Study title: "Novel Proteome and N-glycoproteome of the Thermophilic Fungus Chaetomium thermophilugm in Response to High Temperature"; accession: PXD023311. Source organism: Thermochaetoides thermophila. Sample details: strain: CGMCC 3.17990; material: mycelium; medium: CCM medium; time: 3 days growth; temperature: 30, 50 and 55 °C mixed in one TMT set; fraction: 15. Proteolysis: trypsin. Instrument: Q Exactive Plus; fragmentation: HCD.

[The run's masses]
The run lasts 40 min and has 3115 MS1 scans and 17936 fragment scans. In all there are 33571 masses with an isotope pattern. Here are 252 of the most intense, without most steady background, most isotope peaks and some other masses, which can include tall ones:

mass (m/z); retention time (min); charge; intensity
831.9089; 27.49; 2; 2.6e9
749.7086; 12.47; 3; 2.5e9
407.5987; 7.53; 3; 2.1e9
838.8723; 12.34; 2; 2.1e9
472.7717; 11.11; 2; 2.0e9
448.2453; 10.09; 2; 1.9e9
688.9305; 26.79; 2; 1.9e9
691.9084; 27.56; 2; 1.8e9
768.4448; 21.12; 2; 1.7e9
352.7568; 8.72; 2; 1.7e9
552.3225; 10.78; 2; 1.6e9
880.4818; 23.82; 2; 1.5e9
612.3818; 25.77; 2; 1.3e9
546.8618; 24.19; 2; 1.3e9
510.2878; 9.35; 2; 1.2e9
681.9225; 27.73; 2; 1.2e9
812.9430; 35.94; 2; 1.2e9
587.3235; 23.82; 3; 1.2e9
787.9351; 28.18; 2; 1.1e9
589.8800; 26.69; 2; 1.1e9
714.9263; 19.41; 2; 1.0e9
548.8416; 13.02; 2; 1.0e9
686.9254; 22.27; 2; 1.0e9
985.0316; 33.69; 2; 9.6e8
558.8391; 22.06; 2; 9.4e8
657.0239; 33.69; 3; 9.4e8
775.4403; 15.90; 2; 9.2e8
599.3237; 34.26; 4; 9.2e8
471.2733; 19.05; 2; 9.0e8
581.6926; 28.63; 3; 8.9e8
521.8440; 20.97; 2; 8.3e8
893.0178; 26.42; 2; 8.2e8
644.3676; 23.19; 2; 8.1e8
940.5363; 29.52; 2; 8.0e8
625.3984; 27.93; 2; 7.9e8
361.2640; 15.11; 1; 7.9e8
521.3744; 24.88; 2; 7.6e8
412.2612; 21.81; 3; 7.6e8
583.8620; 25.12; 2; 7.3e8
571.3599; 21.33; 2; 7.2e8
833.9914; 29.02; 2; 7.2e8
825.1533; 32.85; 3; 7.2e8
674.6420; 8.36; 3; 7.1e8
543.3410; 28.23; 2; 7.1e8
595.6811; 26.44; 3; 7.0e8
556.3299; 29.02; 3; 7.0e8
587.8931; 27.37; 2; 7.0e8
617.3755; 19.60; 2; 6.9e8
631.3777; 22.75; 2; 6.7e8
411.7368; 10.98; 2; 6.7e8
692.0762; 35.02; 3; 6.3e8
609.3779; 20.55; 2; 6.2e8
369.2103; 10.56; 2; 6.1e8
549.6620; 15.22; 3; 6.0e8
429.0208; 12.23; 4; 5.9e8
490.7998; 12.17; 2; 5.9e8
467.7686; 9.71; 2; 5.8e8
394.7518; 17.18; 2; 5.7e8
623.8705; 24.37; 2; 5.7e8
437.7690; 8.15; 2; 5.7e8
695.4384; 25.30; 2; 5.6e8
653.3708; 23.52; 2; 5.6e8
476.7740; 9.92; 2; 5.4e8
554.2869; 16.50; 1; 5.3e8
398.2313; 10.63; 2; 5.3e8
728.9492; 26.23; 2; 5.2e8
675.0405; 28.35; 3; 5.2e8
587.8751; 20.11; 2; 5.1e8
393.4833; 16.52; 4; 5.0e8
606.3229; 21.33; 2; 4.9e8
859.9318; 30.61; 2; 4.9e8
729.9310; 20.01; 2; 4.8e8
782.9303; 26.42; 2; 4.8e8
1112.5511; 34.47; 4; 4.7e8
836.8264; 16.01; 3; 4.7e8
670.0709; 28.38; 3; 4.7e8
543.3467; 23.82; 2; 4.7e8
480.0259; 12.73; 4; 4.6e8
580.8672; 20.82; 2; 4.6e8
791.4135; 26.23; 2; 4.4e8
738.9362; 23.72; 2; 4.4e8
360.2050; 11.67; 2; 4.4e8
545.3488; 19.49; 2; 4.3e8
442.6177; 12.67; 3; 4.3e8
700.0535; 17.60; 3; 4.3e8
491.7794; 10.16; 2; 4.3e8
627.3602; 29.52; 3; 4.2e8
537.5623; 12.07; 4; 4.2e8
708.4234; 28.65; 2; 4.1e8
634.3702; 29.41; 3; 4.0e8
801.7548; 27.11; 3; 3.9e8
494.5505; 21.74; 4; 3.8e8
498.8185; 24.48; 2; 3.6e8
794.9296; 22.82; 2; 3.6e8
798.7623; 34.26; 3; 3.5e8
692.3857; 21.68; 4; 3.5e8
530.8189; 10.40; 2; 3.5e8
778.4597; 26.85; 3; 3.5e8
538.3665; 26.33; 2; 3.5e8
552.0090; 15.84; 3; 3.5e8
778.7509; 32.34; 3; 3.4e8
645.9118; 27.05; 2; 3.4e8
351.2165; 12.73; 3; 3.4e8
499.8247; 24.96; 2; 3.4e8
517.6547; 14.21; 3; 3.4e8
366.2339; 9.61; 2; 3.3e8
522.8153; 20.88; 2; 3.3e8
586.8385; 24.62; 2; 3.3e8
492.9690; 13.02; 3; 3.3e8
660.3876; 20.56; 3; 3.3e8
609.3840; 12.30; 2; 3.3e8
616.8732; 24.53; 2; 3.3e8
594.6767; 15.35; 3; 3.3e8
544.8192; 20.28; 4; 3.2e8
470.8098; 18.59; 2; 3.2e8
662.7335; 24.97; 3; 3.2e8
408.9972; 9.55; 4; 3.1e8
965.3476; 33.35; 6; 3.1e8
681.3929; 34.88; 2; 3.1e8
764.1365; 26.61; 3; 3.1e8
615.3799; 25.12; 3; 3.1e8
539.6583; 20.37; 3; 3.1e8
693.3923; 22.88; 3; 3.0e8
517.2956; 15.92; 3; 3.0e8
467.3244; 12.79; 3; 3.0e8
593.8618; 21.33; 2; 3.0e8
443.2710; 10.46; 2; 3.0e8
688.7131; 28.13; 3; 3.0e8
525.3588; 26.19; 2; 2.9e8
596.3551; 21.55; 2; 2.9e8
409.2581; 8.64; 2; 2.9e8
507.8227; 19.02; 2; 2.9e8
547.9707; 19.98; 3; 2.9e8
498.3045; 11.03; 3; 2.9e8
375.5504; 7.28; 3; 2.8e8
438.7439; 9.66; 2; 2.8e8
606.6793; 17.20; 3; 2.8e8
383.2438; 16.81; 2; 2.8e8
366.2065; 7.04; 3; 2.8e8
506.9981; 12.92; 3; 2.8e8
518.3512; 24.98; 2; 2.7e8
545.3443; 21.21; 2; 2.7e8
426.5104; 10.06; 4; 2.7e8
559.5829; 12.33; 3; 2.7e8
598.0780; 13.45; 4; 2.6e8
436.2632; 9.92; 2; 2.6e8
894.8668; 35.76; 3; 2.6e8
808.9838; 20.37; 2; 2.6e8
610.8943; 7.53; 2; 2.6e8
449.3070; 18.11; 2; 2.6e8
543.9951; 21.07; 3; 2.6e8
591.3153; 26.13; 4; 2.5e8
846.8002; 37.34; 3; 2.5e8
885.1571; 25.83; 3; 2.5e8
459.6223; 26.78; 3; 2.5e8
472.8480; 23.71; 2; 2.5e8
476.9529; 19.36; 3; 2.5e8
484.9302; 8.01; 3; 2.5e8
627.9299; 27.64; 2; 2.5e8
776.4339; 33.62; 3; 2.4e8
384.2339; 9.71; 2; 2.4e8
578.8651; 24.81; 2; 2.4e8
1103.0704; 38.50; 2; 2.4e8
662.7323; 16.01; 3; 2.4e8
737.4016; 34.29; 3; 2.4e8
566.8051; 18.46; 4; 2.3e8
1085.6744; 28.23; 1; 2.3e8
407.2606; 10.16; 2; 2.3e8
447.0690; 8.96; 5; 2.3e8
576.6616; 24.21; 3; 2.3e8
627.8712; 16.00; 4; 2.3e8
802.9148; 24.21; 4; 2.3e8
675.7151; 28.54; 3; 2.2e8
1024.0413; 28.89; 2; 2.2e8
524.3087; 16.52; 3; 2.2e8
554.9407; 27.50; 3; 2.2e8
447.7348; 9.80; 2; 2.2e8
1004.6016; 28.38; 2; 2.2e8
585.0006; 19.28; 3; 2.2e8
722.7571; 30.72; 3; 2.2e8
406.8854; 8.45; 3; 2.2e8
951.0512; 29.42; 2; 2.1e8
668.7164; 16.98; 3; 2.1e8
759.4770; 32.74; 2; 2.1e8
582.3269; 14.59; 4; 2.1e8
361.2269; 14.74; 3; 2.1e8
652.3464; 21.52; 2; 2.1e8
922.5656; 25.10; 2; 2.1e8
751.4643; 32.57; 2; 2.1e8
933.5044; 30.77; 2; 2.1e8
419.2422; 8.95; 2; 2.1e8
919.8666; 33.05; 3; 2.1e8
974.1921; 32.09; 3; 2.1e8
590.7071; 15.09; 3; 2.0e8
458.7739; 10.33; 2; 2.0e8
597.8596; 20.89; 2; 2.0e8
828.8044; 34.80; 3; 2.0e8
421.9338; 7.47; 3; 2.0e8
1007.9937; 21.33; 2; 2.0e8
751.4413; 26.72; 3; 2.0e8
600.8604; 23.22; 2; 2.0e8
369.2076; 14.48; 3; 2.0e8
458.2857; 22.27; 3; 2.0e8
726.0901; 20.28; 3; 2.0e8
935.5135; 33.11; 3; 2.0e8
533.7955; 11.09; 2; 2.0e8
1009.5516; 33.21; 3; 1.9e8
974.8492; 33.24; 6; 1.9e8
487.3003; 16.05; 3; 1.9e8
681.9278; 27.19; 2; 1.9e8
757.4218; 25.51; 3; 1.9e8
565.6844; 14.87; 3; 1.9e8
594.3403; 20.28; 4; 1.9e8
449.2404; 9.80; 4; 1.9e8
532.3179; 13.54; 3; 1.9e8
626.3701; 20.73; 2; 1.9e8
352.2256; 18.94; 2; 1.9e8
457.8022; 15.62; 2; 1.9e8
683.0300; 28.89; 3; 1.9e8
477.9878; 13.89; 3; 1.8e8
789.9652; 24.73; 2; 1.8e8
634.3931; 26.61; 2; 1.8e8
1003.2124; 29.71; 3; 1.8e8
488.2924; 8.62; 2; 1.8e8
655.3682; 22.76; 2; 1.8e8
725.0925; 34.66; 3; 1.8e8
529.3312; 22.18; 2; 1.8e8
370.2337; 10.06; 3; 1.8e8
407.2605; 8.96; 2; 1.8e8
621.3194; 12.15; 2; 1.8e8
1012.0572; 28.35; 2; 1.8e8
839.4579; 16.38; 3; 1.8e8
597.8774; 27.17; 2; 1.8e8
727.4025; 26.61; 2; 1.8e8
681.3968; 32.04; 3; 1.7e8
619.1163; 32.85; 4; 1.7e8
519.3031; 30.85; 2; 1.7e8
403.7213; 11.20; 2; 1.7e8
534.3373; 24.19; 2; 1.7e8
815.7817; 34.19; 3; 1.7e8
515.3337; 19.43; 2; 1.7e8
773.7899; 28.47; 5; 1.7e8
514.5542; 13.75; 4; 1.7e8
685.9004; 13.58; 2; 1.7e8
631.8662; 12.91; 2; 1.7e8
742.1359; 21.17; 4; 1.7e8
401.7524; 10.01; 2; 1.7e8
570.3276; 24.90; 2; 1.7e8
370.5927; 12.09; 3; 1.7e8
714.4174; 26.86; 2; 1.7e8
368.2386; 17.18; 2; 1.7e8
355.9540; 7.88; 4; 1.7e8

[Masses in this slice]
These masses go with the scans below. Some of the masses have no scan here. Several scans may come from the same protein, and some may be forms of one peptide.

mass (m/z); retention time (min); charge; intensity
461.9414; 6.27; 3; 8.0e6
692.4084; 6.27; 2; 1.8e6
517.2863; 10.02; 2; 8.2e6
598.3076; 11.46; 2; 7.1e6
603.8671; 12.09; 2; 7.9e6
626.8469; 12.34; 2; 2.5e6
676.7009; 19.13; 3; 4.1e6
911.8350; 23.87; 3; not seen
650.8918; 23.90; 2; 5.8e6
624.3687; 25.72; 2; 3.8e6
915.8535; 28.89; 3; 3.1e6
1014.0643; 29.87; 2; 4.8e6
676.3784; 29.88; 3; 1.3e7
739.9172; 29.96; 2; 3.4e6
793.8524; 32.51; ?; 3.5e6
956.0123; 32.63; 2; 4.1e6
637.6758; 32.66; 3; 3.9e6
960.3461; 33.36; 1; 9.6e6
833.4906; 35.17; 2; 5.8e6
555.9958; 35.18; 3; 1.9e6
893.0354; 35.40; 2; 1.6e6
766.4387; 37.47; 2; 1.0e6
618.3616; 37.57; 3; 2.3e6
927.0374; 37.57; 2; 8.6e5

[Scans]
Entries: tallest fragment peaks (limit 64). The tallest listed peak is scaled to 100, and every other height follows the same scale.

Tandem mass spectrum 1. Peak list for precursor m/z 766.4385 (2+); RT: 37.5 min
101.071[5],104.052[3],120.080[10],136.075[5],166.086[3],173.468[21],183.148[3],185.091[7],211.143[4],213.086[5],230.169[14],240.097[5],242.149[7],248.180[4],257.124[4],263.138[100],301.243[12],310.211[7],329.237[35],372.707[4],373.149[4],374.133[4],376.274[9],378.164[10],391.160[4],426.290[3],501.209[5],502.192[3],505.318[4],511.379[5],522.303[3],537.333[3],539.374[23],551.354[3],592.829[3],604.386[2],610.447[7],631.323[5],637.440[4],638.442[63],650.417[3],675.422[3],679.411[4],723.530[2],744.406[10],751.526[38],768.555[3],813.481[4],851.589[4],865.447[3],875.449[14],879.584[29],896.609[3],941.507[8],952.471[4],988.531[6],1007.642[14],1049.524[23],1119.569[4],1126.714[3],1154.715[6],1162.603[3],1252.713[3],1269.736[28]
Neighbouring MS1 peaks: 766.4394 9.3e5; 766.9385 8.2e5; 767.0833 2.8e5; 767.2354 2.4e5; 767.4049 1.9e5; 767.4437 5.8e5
Top candidate: unassigned

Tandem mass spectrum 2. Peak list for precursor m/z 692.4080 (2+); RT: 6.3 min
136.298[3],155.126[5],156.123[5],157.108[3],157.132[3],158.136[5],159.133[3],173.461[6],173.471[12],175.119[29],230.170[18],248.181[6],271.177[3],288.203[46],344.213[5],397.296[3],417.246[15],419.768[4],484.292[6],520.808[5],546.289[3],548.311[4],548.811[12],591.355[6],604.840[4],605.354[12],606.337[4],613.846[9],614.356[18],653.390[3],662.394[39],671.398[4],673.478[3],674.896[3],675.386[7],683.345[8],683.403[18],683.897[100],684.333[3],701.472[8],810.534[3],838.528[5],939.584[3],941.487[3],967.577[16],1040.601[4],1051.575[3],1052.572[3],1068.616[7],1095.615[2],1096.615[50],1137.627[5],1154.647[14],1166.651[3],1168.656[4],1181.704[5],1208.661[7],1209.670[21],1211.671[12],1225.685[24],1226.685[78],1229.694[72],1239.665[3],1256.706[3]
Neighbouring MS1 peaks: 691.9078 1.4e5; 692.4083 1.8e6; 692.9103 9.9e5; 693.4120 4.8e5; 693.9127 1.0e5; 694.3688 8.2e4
Top candidate: (tmt)-NK(tmt)HEELR
Reliability: 0.99
Alternatives: none in contention
Fragment annotation: 175.119 = y1, 288.203 = y2, 417.246 = y3, 546.289 = y4, 683.345 = y5, 1040.601 = y6, 520.808 = y6++, 344.213 = b1, 701.472 = b2, 838.528 = b3, 967.577 = b4, 484.292 = b4++, 1096.615 = b5, 548.811 = b5++, 605.354 = b6++, 157.108 = y1-H2O, 271.177 = y2-NH3, 673.478 = a2, 810.534 = a3, 1068.616 = a5, 683.403 = prec-H2O++, 683.897 = prec-NH3++, 230.170 = intact tag

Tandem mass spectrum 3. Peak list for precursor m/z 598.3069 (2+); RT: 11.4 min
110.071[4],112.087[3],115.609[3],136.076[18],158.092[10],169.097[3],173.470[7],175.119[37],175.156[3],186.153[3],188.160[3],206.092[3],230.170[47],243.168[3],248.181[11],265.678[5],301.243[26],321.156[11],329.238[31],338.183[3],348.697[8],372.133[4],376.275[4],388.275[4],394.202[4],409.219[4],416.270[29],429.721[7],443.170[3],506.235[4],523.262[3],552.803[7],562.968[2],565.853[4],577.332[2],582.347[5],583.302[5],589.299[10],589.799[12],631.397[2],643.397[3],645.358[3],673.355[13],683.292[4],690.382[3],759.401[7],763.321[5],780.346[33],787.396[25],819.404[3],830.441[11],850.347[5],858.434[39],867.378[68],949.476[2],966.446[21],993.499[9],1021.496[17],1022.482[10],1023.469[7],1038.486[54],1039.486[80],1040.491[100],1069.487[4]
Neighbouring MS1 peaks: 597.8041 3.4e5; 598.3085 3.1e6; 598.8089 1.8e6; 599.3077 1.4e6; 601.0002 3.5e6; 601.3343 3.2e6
Top candidate: (tmt)-VSPC(cam)NAYR
Reliability: 0.99
Alternatives: none in contention
Fragment annotation: 175.119 = y1, 338.183 = y2, 409.219 = y3, 523.262 = y4, 683.292 = y5, 780.346 = y6, 867.378 = y7, 329.238 = b1, 416.270 = b2, 673.355 = b4, 787.396 = b5, 858.434 = b6, 1021.496 = b7, 158.092 = y1-NH3, 321.156 = y2-NH3, 506.235 = y4-NH3, 763.321 = y6-NH3, 850.347 = y7-NH3, 301.243 = a1, 388.275 = a2, 645.358 = a4, 759.401 = a5, 830.441 = a6, 993.499 = a7, 589.299 = prec-H2O++, 589.799 = prec-NH3++, 372.133 = int PC(cam)N, 443.170 = int PC(cam)NA, 112.087 = imm R-NH3, 136.076 = imm Y, 230.170 = intact tag

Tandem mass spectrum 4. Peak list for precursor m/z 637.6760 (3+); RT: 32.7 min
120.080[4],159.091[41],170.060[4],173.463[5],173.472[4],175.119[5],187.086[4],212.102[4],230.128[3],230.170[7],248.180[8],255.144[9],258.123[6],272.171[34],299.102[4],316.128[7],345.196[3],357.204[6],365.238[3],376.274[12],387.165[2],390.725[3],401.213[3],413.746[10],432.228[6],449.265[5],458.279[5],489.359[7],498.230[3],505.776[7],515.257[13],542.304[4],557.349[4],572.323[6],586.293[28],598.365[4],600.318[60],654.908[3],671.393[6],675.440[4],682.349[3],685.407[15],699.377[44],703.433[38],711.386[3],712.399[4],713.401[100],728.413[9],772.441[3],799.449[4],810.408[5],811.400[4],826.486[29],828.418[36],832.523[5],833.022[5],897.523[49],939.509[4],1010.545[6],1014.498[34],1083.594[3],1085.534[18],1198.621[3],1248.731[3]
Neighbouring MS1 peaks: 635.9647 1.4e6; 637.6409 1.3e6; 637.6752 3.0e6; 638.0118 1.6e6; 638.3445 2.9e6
Top candidate: (tmt)-DSPAILAWELANEPR
Reliability: 0.99
Alternatives: none in contention
Fragment annotation: 175.119 = y1, 272.171 = y2, 401.213 = y3, 515.257 = y4, 586.293 = y5, 699.377 = y6, 828.418 = y7, 1014.498 = y8, 1085.534 = y9, 1198.621 = y10, 345.196 = b1, 432.228 = b2, 600.318 = b4, 713.401 = b5, 826.486 = b6, 897.523 = b7, 1083.594 = b8, 255.144 = y2-NH3, 498.230 = y4-NH3, 682.349 = y6-NH3, 810.408 = y7-H2O, 811.400 = y7-NH3, 572.323 = a4, 685.407 = a5, 230.128 = int AW-CO, 258.123 = int AW, 316.128 = int WE, 387.165 = int AWE, 159.091 = imm W, 230.170 = intact tag

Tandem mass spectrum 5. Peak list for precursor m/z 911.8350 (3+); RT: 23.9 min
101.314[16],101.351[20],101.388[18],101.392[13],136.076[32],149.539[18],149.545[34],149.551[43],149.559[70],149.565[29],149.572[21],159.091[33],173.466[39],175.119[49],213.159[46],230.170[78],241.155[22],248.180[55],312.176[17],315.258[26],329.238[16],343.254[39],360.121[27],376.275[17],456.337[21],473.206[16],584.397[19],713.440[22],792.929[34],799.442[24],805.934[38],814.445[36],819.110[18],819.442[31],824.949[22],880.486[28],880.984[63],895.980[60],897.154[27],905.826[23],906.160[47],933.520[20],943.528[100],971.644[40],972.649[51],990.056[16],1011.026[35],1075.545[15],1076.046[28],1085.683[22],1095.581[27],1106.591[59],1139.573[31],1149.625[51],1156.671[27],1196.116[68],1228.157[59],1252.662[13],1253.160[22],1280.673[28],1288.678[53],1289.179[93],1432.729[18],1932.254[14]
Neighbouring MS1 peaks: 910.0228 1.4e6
Top candidate: (tmt)-LLQETEYPPQRPALLQTSTYR
Reliability: 0.90
Alternatives: none in contention
Fragment annotation: 175.119 = y1, 1149.625 = y10, 814.445 = y14++, 895.980 = y15++, 1011.026 = y17++, 1075.545 = y18++, 1139.573 = y19++, 1196.116 = y20++, 343.254 = b1, 456.337 = b2, 584.397 = b3, 713.440 = b4, 943.528 = b6, 1106.591 = b7, 792.929 = b11++, 933.520 = b14++, 990.056 = b15++, 805.934 = y14-NH3++, 315.258 = a1, 905.826 = prec-H2O+++, 906.160 = prec-NH3+++, 136.076 = imm Y, 230.170 = intact tag, 1076.046 = y18++ iso1

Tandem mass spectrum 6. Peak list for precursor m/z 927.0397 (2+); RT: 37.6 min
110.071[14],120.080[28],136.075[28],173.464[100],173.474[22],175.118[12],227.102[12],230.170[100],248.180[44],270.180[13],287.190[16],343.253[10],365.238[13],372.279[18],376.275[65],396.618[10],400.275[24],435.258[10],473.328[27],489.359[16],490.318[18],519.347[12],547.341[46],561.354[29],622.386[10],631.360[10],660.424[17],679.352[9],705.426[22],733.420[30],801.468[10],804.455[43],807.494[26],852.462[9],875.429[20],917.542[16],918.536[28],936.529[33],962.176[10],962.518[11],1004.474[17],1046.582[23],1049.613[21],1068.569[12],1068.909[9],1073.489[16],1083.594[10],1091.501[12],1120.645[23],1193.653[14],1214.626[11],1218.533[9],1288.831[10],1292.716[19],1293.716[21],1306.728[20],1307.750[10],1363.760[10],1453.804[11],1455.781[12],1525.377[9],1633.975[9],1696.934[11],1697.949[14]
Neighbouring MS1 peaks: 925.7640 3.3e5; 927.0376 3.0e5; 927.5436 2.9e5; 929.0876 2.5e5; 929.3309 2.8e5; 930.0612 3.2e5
Top candidate: (tmt)-GLFWALEFVANK(tmt)
Reliability: 0.99
Alternatives: none in contention
Fragment annotation: 376.275 = y1, 490.318 = y2, 561.354 = y3, 660.424 = y4, 807.494 = y5, 936.529 = y6, 1049.613 = y7, 1120.645 = y8, 1306.728 = y9, 1453.804 = y10, 287.190 = b1, 400.275 = b2, 547.341 = b3, 733.420 = b4, 804.455 = b5, 917.542 = b6, 1046.582 = b7, 1193.653 = b8, 1292.716 = b9, 1363.760 = b10, 372.279 = a2, 519.347 = a3, 705.426 = a4, 120.080 = imm F, 230.170 = intact tag, 1293.716 = b9 iso1

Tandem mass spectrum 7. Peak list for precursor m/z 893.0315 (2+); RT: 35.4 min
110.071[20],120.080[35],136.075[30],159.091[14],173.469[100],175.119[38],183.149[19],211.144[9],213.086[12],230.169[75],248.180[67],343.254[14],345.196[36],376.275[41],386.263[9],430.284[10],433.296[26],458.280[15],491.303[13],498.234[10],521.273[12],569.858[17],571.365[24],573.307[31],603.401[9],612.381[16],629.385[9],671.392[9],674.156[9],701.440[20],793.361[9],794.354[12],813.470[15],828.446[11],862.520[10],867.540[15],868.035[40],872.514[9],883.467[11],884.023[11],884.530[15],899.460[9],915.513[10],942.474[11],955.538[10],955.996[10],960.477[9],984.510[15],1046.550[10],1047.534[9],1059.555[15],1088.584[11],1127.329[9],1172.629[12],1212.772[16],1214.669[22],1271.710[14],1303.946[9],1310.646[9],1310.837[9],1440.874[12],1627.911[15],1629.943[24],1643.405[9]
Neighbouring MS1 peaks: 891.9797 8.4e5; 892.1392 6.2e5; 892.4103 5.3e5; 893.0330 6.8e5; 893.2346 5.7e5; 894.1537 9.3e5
Top candidate: (tmt)-DIDTQASVIVLLLR
Reliability: 0.70
Alternatives: none in contention
Fragment annotation: 175.119 = y1, 1212.772 = y11, 1440.874 = y13, 345.196 = b1, 458.280 = b2, 573.307 = b3, 960.477 = b7, 1059.555 = b8, 1172.629 = b9, 1271.710 = b10, 942.474 = b7-H2O, 430.284 = a2, 884.023 = prec-H2O++, 884.530 = prec-NH3++, 230.169 = intact tag

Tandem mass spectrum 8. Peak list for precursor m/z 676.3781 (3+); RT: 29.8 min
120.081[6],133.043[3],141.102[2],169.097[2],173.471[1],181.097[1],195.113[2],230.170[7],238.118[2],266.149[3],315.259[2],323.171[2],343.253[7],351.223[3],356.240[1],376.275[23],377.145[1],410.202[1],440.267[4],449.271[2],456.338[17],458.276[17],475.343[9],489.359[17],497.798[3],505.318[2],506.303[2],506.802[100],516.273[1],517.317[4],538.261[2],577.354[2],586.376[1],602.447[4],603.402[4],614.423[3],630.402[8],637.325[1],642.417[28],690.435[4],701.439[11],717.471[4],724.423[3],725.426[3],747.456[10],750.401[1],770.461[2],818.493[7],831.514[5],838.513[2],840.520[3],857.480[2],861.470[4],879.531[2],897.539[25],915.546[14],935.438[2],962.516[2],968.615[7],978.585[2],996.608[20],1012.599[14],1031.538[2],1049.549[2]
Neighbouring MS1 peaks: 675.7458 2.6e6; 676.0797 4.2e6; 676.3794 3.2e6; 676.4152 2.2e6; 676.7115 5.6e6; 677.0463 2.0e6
Top candidate: (tmt)-SVTIAC(cam)TSFNDILK(tmt)
Reliability: 0.99
Alternatives: none in contention
Fragment annotation: 376.275 = y1, 489.359 = y2, 602.447 = y3, 717.471 = y4, 831.514 = y5, 978.585 = y6, 517.317 = b3, 630.402 = b4, 701.439 = b5, 861.470 = b6, 962.516 = b7, 1049.549 = b8, 1031.538 = b8-H2O, 377.145 = int FND, 120.081 = imm F, 133.043 = imm C(cam), 230.170 = intact tag

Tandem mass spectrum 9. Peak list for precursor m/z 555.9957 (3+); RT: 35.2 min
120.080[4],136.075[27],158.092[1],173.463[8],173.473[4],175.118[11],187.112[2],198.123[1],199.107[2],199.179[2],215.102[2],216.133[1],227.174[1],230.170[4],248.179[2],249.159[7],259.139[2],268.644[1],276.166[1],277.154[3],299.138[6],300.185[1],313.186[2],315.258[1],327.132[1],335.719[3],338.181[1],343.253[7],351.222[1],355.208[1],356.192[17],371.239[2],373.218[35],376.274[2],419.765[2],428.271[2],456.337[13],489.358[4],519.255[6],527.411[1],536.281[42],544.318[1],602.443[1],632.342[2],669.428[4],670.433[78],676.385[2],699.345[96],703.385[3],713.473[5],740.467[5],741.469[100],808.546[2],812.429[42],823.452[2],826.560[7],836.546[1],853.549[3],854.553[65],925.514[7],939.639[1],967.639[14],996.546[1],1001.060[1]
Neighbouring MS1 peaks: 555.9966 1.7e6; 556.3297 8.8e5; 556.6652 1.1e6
Top candidate: (tmt)-LLVDALLYYPTR
Reliability: 0.99
Alternatives: none in contention
Fragment annotation: 175.118 = y1, 276.166 = y2, 373.218 = y3, 187.112 = y3++, 536.281 = y4, 268.644 = y4++, 699.345 = y5, 812.429 = y6, 925.514 = y7, 996.546 = y8, 343.253 = b1, 456.337 = b2, 670.433 = b4, 741.469 = b5, 854.553 = b6, 967.639 = b7, 158.092 = y1-NH3, 259.139 = y2-NH3, 355.208 = y3-H2O, 356.192 = y3-NH3, 519.255 = y4-NH3, 836.546 = b6-H2O, 315.258 = a1, 527.411 = a3, 713.473 = a5, 826.560 = a6, 939.639 = a7, 199.107 = int PT, 199.179 = int LL-CO, 215.102 = int VD, 227.174 = int LL, 249.159 = int LY-CO, 277.154 = int LY, 299.138 = int YY-CO, 327.132 = int YY, 136.075 = imm Y, 230.170 = intact tag

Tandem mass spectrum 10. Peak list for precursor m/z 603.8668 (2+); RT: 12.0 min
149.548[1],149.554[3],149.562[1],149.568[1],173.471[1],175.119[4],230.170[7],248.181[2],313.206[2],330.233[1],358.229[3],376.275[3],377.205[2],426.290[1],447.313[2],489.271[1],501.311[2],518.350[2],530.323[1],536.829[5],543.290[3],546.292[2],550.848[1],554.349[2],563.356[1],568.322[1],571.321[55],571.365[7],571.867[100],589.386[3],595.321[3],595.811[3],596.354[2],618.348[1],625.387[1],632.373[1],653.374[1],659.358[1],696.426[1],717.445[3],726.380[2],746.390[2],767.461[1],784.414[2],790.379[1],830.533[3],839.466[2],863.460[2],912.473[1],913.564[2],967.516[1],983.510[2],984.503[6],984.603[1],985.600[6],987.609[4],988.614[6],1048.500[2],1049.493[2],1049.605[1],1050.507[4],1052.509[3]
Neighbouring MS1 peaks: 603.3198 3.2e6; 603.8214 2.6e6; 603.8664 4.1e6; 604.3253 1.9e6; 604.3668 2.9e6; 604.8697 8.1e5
Top candidate: (tmt)-M(ox)LQAAAK(tmt)
Reliability: 0.90
Alternatives: none in contention
Fragment annotation: 376.275 = y1, 447.313 = y2, 518.350 = y3, 589.386 = y4, 717.445 = y5, 830.533 = y6, 377.205 = b1, 618.348 = b3, 426.290 = b2-CH4SO, 554.349 = b3-CH4SO, 625.387 = b4-CH4SO, 696.426 = b5-CH4SO, 767.461 = b6-CH4SO, 571.867 = prec-CH4SO++, 230.170 = intact tag

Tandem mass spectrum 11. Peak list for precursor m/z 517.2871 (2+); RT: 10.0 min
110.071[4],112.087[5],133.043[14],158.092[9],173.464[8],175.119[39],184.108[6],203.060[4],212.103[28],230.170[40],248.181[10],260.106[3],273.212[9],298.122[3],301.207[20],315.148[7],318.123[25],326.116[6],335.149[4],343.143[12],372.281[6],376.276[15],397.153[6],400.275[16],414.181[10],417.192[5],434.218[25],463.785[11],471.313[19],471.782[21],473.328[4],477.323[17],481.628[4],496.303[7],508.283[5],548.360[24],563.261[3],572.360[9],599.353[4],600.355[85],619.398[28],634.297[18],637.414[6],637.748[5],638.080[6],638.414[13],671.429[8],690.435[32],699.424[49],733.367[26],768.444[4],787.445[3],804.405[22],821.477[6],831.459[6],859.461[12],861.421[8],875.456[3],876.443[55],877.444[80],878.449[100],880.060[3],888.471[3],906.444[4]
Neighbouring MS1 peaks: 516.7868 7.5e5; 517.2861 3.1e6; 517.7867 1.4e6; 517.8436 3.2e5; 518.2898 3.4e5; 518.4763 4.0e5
Top candidate: (tmt)-AVAEVC(cam)R
Reliability: 0.99
Alternatives: none in contention
Fragment annotation: 175.119 = y1, 335.149 = y2, 434.218 = y3, 563.261 = y4, 634.297 = y5, 733.367 = y6, 301.207 = b1, 400.275 = b2, 471.313 = b3, 600.355 = b4, 699.424 = b5, 859.461 = b6, 158.092 = y1-NH3, 318.123 = y2-NH3, 417.192 = y3-NH3, 273.212 = a1, 372.281 = a2, 572.360 = a4, 671.429 = a5, 831.459 = a6, 508.283 = prec-H2O++, 112.087 = imm R-NH3, 133.043 = imm C(cam), 230.170 = intact tag

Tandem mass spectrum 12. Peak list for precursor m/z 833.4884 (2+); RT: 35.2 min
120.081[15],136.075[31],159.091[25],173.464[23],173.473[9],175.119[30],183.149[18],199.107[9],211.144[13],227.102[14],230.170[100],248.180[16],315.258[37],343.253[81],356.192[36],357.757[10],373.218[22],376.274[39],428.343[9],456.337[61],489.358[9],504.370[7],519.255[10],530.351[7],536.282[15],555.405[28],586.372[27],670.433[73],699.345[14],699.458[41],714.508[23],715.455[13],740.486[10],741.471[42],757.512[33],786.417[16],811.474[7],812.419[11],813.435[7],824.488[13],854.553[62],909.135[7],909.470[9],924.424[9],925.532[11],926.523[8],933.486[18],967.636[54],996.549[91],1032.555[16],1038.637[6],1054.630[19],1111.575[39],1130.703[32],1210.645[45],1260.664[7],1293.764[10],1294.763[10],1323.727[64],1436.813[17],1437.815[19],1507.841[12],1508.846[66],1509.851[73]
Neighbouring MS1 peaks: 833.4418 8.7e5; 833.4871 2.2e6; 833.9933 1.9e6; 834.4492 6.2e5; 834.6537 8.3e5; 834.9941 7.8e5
The same neutral mass as scan 9, in a different charge state and at about the same time. Recurring here: that scan's b5, b6, b7, y1, y3, y4, y5 and y8.
Top candidate: (tmt)-LLVDALLYYPTR
Reliability: 0.99
Alternatives: none in contention
Fragment annotation: 175.119 = y1, 373.218 = y3, 536.282 = y4, 699.345 = y5, 996.549 = y8, 1111.575 = y9, 1210.645 = y10, 1323.727 = y11, 343.253 = b1, 456.337 = b2, 555.405 = b3, 670.433 = b4, 741.471 = b5, 854.553 = b6, 967.636 = b7, 1130.703 = b8, 1293.764 = b9, 356.192 = y3-NH3, 519.255 = y4-NH3, 315.258 = a1, 428.343 = a2, 824.488 = prec-H2O++, 199.107 = int PT, 136.075 = imm Y, 230.170 = intact tag, 1294.763 = b9 iso1

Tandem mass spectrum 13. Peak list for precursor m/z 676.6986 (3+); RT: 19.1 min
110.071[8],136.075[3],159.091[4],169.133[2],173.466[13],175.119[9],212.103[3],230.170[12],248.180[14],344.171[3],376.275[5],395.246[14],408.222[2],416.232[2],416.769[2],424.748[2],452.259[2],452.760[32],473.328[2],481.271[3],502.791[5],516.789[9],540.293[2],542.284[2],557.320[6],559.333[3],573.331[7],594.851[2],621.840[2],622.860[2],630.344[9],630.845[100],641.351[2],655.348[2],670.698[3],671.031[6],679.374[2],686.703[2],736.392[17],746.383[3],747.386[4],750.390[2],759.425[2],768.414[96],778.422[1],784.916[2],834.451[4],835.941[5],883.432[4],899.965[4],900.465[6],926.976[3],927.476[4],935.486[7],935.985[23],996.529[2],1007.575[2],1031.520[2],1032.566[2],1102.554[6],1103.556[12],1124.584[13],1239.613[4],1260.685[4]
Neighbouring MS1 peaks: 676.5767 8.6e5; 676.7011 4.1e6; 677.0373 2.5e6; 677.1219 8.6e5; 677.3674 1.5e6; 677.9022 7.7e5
Top candidate: (tmt)-SK(tmt)DDGALDPNPVWR
Reliability: 0.99
Alternatives: none in contention
Fragment annotation: 175.119 = y1, 557.320 = y4, 768.414 = y6, 883.432 = y7, 996.529 = y8, 1124.584 = y10, 1239.613 = y11, 395.246 = b3++, 452.760 = b4++, 481.271 = b5++, 1032.566 = b6, 516.789 = b6++, 573.331 = b7++, 1260.685 = b8, 630.845 = b8++, 679.374 = b9++, 736.392 = b10++, 784.916 = b11++, 834.451 = b12++, 344.171 = y2-NH3, 540.293 = y4-NH3, 621.840 = b8-H2O++, 670.698 = prec-H2O+++, 671.031 = prec-NH3+++, 212.103 = int PN, 408.222 = int PNPV, 159.091 = imm W, 230.170 = intact tag

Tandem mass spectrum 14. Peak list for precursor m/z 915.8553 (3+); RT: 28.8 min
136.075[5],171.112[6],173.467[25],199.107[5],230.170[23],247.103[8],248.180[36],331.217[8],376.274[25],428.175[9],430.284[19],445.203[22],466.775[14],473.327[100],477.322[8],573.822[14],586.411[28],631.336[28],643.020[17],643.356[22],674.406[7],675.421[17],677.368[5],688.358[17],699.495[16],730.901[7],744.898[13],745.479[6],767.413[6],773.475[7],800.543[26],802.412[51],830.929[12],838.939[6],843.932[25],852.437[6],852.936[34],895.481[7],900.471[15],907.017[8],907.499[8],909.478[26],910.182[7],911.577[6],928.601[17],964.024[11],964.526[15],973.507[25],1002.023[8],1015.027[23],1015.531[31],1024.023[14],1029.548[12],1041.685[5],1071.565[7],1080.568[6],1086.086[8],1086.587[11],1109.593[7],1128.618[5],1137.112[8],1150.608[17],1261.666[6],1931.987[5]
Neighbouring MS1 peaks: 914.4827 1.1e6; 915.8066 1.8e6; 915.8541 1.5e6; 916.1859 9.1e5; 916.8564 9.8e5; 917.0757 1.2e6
Top candidate: (tmt)-ETK(tmt)DVDDNLDTIQTLLPK(tmt)
Reliability: 0.98
Alternatives: none in contention
Fragment annotation: 376.274 = y1, 473.327 = y2, 586.411 = y3, 699.495 = y4, 800.543 = y5, 928.601 = y6, 1041.685 = y7, 907.499 = y14++, 466.775 = b4++, 573.822 = b6++, 1261.666 = b7, 631.336 = b7++, 688.358 = b8++, 744.898 = b9++, 802.412 = b10++, 852.936 = b11++, 909.478 = b12++, 973.507 = b13++, 1024.023 = b14++, 1080.568 = b15++, 1137.112 = b16++, 911.577 = y6-NH3, 1128.618 = b6-H2O, 843.932 = b11-H2O++, 900.471 = b12-H2O++, 1015.027 = b14-H2O++, 1071.565 = b15-H2O++, 331.217 = a1, 910.182 = prec-NH3+++, 230.170 = intact tag, 1015.531 = b14-H2O++ iso1

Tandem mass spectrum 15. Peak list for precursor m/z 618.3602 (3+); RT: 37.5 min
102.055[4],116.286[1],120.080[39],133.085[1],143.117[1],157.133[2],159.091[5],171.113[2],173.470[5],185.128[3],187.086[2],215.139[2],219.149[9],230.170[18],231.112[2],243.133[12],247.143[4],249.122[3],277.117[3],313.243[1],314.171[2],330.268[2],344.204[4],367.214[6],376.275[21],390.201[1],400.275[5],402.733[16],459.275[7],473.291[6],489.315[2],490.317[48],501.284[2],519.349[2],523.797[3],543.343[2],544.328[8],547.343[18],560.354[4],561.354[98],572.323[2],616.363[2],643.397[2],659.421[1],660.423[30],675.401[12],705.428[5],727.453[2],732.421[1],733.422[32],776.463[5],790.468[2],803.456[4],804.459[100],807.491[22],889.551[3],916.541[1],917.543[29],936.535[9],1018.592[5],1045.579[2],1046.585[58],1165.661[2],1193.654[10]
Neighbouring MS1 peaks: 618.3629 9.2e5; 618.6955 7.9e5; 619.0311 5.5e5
The same neutral mass as scan 6, in a different charge state and at about the same time. Recurring here: scan 6's b7, b8, y1, y2, y3, y4, y5 and y6.
Top candidate: (tmt)-GLFWALEFVANK(tmt)
Reliability: 0.99
Alternatives: none in contention
Fragment annotation: 376.275 = y1, 490.317 = y2, 561.354 = y3, 660.423 = y4, 807.491 = y5, 936.535 = y6, 400.275 = b2, 547.343 = b3, 733.422 = b4, 804.459 = b5, 917.543 = b6, 1046.585 = b7, 1193.654 = b8, 473.291 = y2-NH3, 543.343 = y3-H2O, 544.328 = y3-NH3, 643.397 = y4-NH3, 790.468 = y5-NH3, 519.349 = a3, 705.428 = a4, 776.463 = a5, 889.551 = a6, 1018.592 = a7, 1165.661 = a8, 143.117 = int VA-CO, 157.133 = int AL-CO, 171.113 = int VA, 185.128 = int AL, 215.139 = int LE-CO, 219.149 = int FV-CO, 243.133 = int LE, 247.143 = int FV, 249.122 = int EF-CO, 277.117 = int EF, 314.171 = int ALE, 390.201 = int LEF, 102.055 = imm E, 120.080 = imm F, 159.091 = imm W, 230.170 = intact tag

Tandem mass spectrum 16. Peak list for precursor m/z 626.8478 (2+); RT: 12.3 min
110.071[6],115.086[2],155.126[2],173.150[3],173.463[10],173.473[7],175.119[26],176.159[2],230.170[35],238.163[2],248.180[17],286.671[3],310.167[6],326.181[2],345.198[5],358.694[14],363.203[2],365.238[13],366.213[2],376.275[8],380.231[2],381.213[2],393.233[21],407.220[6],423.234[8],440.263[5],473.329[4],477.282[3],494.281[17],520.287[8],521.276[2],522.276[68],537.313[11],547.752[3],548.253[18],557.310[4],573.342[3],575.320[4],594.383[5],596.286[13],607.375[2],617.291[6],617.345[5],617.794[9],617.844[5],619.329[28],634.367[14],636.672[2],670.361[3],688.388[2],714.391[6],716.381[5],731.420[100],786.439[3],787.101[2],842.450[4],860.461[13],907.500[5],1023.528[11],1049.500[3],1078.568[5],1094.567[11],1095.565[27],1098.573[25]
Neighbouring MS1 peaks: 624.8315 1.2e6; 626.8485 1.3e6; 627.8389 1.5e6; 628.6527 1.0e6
Top candidate: (tmt)-YEPPPPPAR
Reliability: 0.99
Alternatives: none in contention
Fragment annotation: 175.119 = y1, 440.263 = y4, 537.313 = y5, 634.367 = y6, 731.420 = y7, 366.213 = y7++, 860.461 = y8, 393.233 = b1, 522.276 = b2, 619.329 = b3, 716.381 = b4, 1078.568 = b8, 326.181 = y3-NH3, 423.234 = y4-NH3, 520.287 = y5-NH3, 617.345 = y6-NH3, 714.391 = y7-NH3, 842.450 = y8-H2O, 365.238 = a1, 494.281 = a2, 688.388 = a4, 617.844 = prec-H2O++, 363.203 = int PPPA, 557.310 = int PPPPPA, 230.170 = intact tag

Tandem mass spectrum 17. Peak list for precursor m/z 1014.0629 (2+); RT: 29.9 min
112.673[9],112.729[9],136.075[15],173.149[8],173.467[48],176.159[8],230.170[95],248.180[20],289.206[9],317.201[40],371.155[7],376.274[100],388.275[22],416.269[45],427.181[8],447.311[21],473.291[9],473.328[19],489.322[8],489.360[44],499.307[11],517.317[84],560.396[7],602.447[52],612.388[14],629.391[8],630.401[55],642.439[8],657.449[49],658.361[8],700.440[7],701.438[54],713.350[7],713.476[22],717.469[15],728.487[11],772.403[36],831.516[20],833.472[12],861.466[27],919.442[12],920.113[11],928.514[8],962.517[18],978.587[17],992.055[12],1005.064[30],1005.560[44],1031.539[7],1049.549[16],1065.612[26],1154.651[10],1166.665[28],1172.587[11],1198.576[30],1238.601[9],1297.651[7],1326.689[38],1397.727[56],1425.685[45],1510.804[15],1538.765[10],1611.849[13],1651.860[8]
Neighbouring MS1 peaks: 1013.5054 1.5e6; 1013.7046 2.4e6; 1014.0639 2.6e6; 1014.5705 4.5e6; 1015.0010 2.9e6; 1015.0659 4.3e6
Same neutral mass as scan 8, at another charge and at about the same time. Shared peaks include that scan's b7, b8, y1, y2, y3, y4, y5 and y6.
Top candidate: (tmt)-SVTIAC(cam)TSFNDILK(tmt)
Reliability: 0.99
Alternatives: none in contention
Fragment annotation: 376.274 = y1, 489.360 = y2, 602.447 = y3, 717.469 = y4, 831.516 = y5, 978.587 = y6, 1065.612 = y7, 1166.665 = y8, 1326.689 = y9, 1397.727 = y10, 1510.804 = y11, 1611.849 = y12, 317.201 = b1, 416.269 = b2, 517.317 = b3, 630.401 = b4, 701.438 = b5, 861.466 = b6, 962.517 = b7, 1049.549 = b8, 1425.685 = b11, 1538.765 = b12, 1651.860 = b13, 700.440 = y4-NH3, 499.307 = b3-H2O, 612.388 = b4-H2O, 1031.539 = b8-H2O, 289.206 = a1, 388.275 = a2, 489.322 = a3, 833.472 = a6, 1005.064 = prec-H2O++, 1005.560 = prec-NH3++, 230.170 = intact tag

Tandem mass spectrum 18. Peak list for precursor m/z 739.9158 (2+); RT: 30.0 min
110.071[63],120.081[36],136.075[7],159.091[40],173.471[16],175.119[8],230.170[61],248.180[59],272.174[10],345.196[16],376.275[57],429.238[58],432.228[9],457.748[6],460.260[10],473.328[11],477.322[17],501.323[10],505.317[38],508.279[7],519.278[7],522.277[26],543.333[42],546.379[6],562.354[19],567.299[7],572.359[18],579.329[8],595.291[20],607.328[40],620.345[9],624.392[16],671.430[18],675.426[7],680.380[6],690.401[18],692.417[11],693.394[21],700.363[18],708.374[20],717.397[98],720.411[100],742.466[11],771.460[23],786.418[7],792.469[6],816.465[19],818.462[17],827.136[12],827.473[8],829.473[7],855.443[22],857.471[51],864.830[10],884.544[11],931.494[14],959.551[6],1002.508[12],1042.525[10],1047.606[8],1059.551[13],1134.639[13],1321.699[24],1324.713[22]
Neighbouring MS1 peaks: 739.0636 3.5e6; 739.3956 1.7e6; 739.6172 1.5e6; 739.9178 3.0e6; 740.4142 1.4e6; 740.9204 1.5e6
Top candidate: (tmt)-DSYLFFTK(tmt)
Reliability: 0.99
Alternatives: none in contention
Fragment annotation: 376.275 = y1, 477.322 = y2, 624.392 = y3, 771.460 = y4, 884.544 = y5, 1047.606 = y6, 1134.639 = y7, 345.196 = b1, 432.228 = b2, 595.291 = b3, 708.374 = b4, 855.443 = b5, 1002.508 = b6, 567.299 = a3, 680.380 = a4, 120.081 = imm F, 136.075 = imm Y, 230.170 = intact tag

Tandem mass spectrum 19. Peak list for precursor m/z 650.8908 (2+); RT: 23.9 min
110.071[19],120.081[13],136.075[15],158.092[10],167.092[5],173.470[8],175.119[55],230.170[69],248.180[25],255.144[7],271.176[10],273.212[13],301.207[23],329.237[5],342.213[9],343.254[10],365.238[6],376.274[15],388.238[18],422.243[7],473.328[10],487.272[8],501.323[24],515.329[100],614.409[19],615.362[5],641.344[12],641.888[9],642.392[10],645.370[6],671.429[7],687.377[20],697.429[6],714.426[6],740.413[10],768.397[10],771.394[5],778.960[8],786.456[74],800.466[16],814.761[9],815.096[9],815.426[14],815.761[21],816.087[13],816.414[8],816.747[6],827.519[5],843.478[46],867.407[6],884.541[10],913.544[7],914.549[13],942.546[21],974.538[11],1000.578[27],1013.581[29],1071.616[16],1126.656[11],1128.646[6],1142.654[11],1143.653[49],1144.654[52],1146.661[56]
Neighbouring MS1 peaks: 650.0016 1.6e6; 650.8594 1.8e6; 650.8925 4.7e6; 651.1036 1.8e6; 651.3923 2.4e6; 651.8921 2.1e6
Top candidate: (tmt)-ASLLGDGVALR
Reliability: 0.99
Alternatives: none in contention
Fragment annotation: 175.119 = y1, 515.329 = y5, 687.377 = y7, 800.466 = y8, 913.544 = y9, 1000.578 = y10, 301.207 = b1, 388.238 = b2, 501.323 = b3, 614.409 = b4, 671.429 = b5, 786.456 = b6, 843.478 = b7, 942.546 = b8, 1013.581 = b9, 1126.656 = b10, 158.092 = y1-NH3, 271.176 = y2-NH3, 342.213 = y3-NH3, 273.212 = a1, 473.328 = a3, 914.549 = a8, 641.888 = prec-H2O++, 230.170 = intact tag, 642.392 = prec-H2O++ iso1

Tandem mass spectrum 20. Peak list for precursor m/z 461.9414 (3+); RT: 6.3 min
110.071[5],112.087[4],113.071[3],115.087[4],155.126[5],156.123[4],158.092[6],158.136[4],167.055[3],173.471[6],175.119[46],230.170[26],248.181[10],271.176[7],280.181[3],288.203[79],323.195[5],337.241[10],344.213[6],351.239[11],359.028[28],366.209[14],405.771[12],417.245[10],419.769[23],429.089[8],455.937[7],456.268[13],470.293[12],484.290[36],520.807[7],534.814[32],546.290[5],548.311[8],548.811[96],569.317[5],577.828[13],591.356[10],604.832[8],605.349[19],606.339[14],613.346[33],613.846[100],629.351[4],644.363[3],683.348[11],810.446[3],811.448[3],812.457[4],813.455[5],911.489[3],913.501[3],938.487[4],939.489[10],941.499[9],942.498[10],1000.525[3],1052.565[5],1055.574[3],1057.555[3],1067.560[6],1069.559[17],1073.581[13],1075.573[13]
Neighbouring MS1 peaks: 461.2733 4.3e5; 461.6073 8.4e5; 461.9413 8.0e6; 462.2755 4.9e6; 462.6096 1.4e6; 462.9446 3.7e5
Same neutral mass as scan 2, at another charge and at about the same time. Recurring here: scan 2's b5++, b6++, y1, y2, y3, y4, y5 and y6++.
Top candidate: (tmt)-NK(tmt)HEELR
Reliability: 0.99
Alternatives: none in contention
Fragment annotation: 175.119 = y1, 288.203 = y2, 417.245 = y3, 546.290 = y4, 683.348 = y5, 520.807 = y6++, 344.213 = b1, 351.239 = b2++, 419.769 = b3++, 484.290 = b4++, 548.811 = b5++, 605.349 = b6++, 158.092 = y1-NH3, 271.176 = y2-NH3, 455.937 = prec-H2O+++, 456.268 = prec-NH3+++, 110.071 = imm H, 112.087 = imm R-NH3, 230.170 = intact tag

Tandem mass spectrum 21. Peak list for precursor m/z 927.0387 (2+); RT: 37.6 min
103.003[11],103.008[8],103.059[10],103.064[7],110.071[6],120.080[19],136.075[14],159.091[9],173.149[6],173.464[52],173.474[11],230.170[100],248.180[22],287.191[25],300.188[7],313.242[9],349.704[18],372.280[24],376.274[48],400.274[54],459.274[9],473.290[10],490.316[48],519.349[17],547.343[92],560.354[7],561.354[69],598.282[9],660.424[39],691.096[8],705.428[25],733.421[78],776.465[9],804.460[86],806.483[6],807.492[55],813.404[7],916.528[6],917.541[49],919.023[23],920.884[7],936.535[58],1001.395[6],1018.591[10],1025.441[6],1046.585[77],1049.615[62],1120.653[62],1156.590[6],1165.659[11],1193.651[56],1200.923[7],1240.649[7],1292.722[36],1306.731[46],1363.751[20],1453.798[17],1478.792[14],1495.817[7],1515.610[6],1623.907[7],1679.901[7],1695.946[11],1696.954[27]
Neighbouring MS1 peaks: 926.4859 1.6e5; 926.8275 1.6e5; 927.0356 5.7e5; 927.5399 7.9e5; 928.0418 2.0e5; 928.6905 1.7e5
Same precursor as scan 6 and at about the same time. The peaks in common include scan 6's y3, y4, y5, y6, y7, y8, y9 and y10.
Top candidate: (tmt)-GLFWALEFVANK(tmt)
Reliability: 0.99
Alternatives: none in contention
Fragment annotation: 376.274 = y1, 490.316 = y2, 561.354 = y3, 660.424 = y4, 807.492 = y5, 936.535 = y6, 1049.615 = y7, 1120.653 = y8, 1306.731 = y9, 1453.798 = y10, 287.191 = b1, 400.274 = b2, 547.343 = b3, 733.421 = b4, 804.460 = b5, 917.541 = b6, 1046.585 = b7, 1193.651 = b8, 1292.722 = b9, 1363.751 = b10, 473.290 = y2-NH3, 372.280 = a2, 519.349 = a3, 705.428 = a4, 776.465 = a5, 1018.591 = a7, 1165.659 = a8, 120.080 = imm F, 159.091 = imm W, 230.170 = intact tag

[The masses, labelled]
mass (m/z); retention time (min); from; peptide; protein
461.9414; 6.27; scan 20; (tmt)-NK(tmt)HEELR; Nuclease-like protein (G0SFD8)
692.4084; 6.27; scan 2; (tmt)-NK(tmt)HEELR; Nuclease-like protein (G0SFD8)
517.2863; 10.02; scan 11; (tmt)-AVAEVC(cam)R; Aminotransferase-like protein (G0S642)
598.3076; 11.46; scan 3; (tmt)-VSPC(cam)NAYR; Aminotransferase-like protein (G0S642)
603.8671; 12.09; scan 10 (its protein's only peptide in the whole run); (tmt)-M(ox)LQAAAK(tmt); Anthranilate phosphoribosyltransferase-like protein (G0S6G1) (rests on one peptide)
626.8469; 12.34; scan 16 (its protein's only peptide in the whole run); (tmt)-YEPPPPPAR; Uncharacterized protein (G0S8E2) (rests on one peptide)
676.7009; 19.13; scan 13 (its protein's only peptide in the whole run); (tmt)-SK(tmt)DDGALDPNPVWR; Fe2OG dioxygenase domain-containing protein (G0S5A7) (rests on one peptide)
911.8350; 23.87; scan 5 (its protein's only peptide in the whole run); (tmt)-LLQETEYPPQRPALLQTSTYR; Meiotically up-regulated protein Msb1/Mug8 domain-containing protein (G0SCJ0) (rests on one peptide)
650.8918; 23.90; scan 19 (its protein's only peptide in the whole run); (tmt)-ASLLGDGVALR; Dihydroneopterin aldolase-like protein (G0SBI8) (rests on one peptide)
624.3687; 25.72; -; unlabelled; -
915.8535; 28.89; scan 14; (tmt)-ETK(tmt)DVDDNLDTIQTLLPK(tmt); Putative mRNA transport regulator (Mtr10) protein (G0S8J1)
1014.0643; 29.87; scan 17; (tmt)-SVTIAC(cam)TSFNDILK(tmt); Nuclease-like protein (G0SFD8)
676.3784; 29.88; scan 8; (tmt)-SVTIAC(cam)TSFNDILK(tmt); Nuclease-like protein (G0SFD8)
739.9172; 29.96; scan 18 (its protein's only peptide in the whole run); (tmt)-DSYLFFTK(tmt); Uncharacterized protein (G0S6N5) (rests on one peptide)
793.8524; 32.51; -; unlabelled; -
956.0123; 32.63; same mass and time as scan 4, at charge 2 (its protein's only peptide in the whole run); (tmt)-DSPAILAWELANEPR; Mannan endo-1,4-beta-mannosidase A (G0RYT9) (rests on one peptide)
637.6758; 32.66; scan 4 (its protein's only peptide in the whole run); (tmt)-DSPAILAWELANEPR; Mannan endo-1,4-beta-mannosidase A (G0RYT9) (rests on one peptide)
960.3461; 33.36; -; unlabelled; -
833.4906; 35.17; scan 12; (tmt)-LLVDALLYYPTR; Putative mRNA transport regulator (Mtr10) protein (G0S8J1)
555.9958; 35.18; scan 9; (tmt)-LLVDALLYYPTR; Putative mRNA transport regulator (Mtr10) protein (G0S8J1)
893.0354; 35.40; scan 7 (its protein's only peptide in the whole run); (tmt)-DIDTQASVIVLLLR (uncertain); 26S proteasome regulatory subunit-like protein (G0S2A0), if the peptide is right (rests on one peptide)
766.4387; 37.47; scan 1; unlabelled; -
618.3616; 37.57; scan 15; (tmt)-GLFWALEFVANK(tmt); Aminotransferase-like protein (G0S642)
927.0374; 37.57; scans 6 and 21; (tmt)-GLFWALEFVANK(tmt); Aminotransferase-like protein (G0S642)

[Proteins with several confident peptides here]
- Scans 2, 8, 17 and 20: 2 peptides of Nuclease-like protein (CTHT_0061690, G0SFD8, Chaetomium thermophilum). These scans cover residues 265-278 and 550-556 of its 733 residues.
- Scans 3, 6, 11, 15 and 21: 3 peptides of Aminotransferase-like protein (CTHT_0034100, G0S642, Chaetomium thermophilum). These scans cover residues 187-194, 250-256 and 383-394 of its 472 residues.
- Scans 9, 12 and 14: 2 peptides of Putative mRNA transport regulator (Mtr10) protein (CTHT_0038270, G0S8J1, Chaetomium thermophilum). These scans cover residues 254-271 and 758-769 of its 954 residues.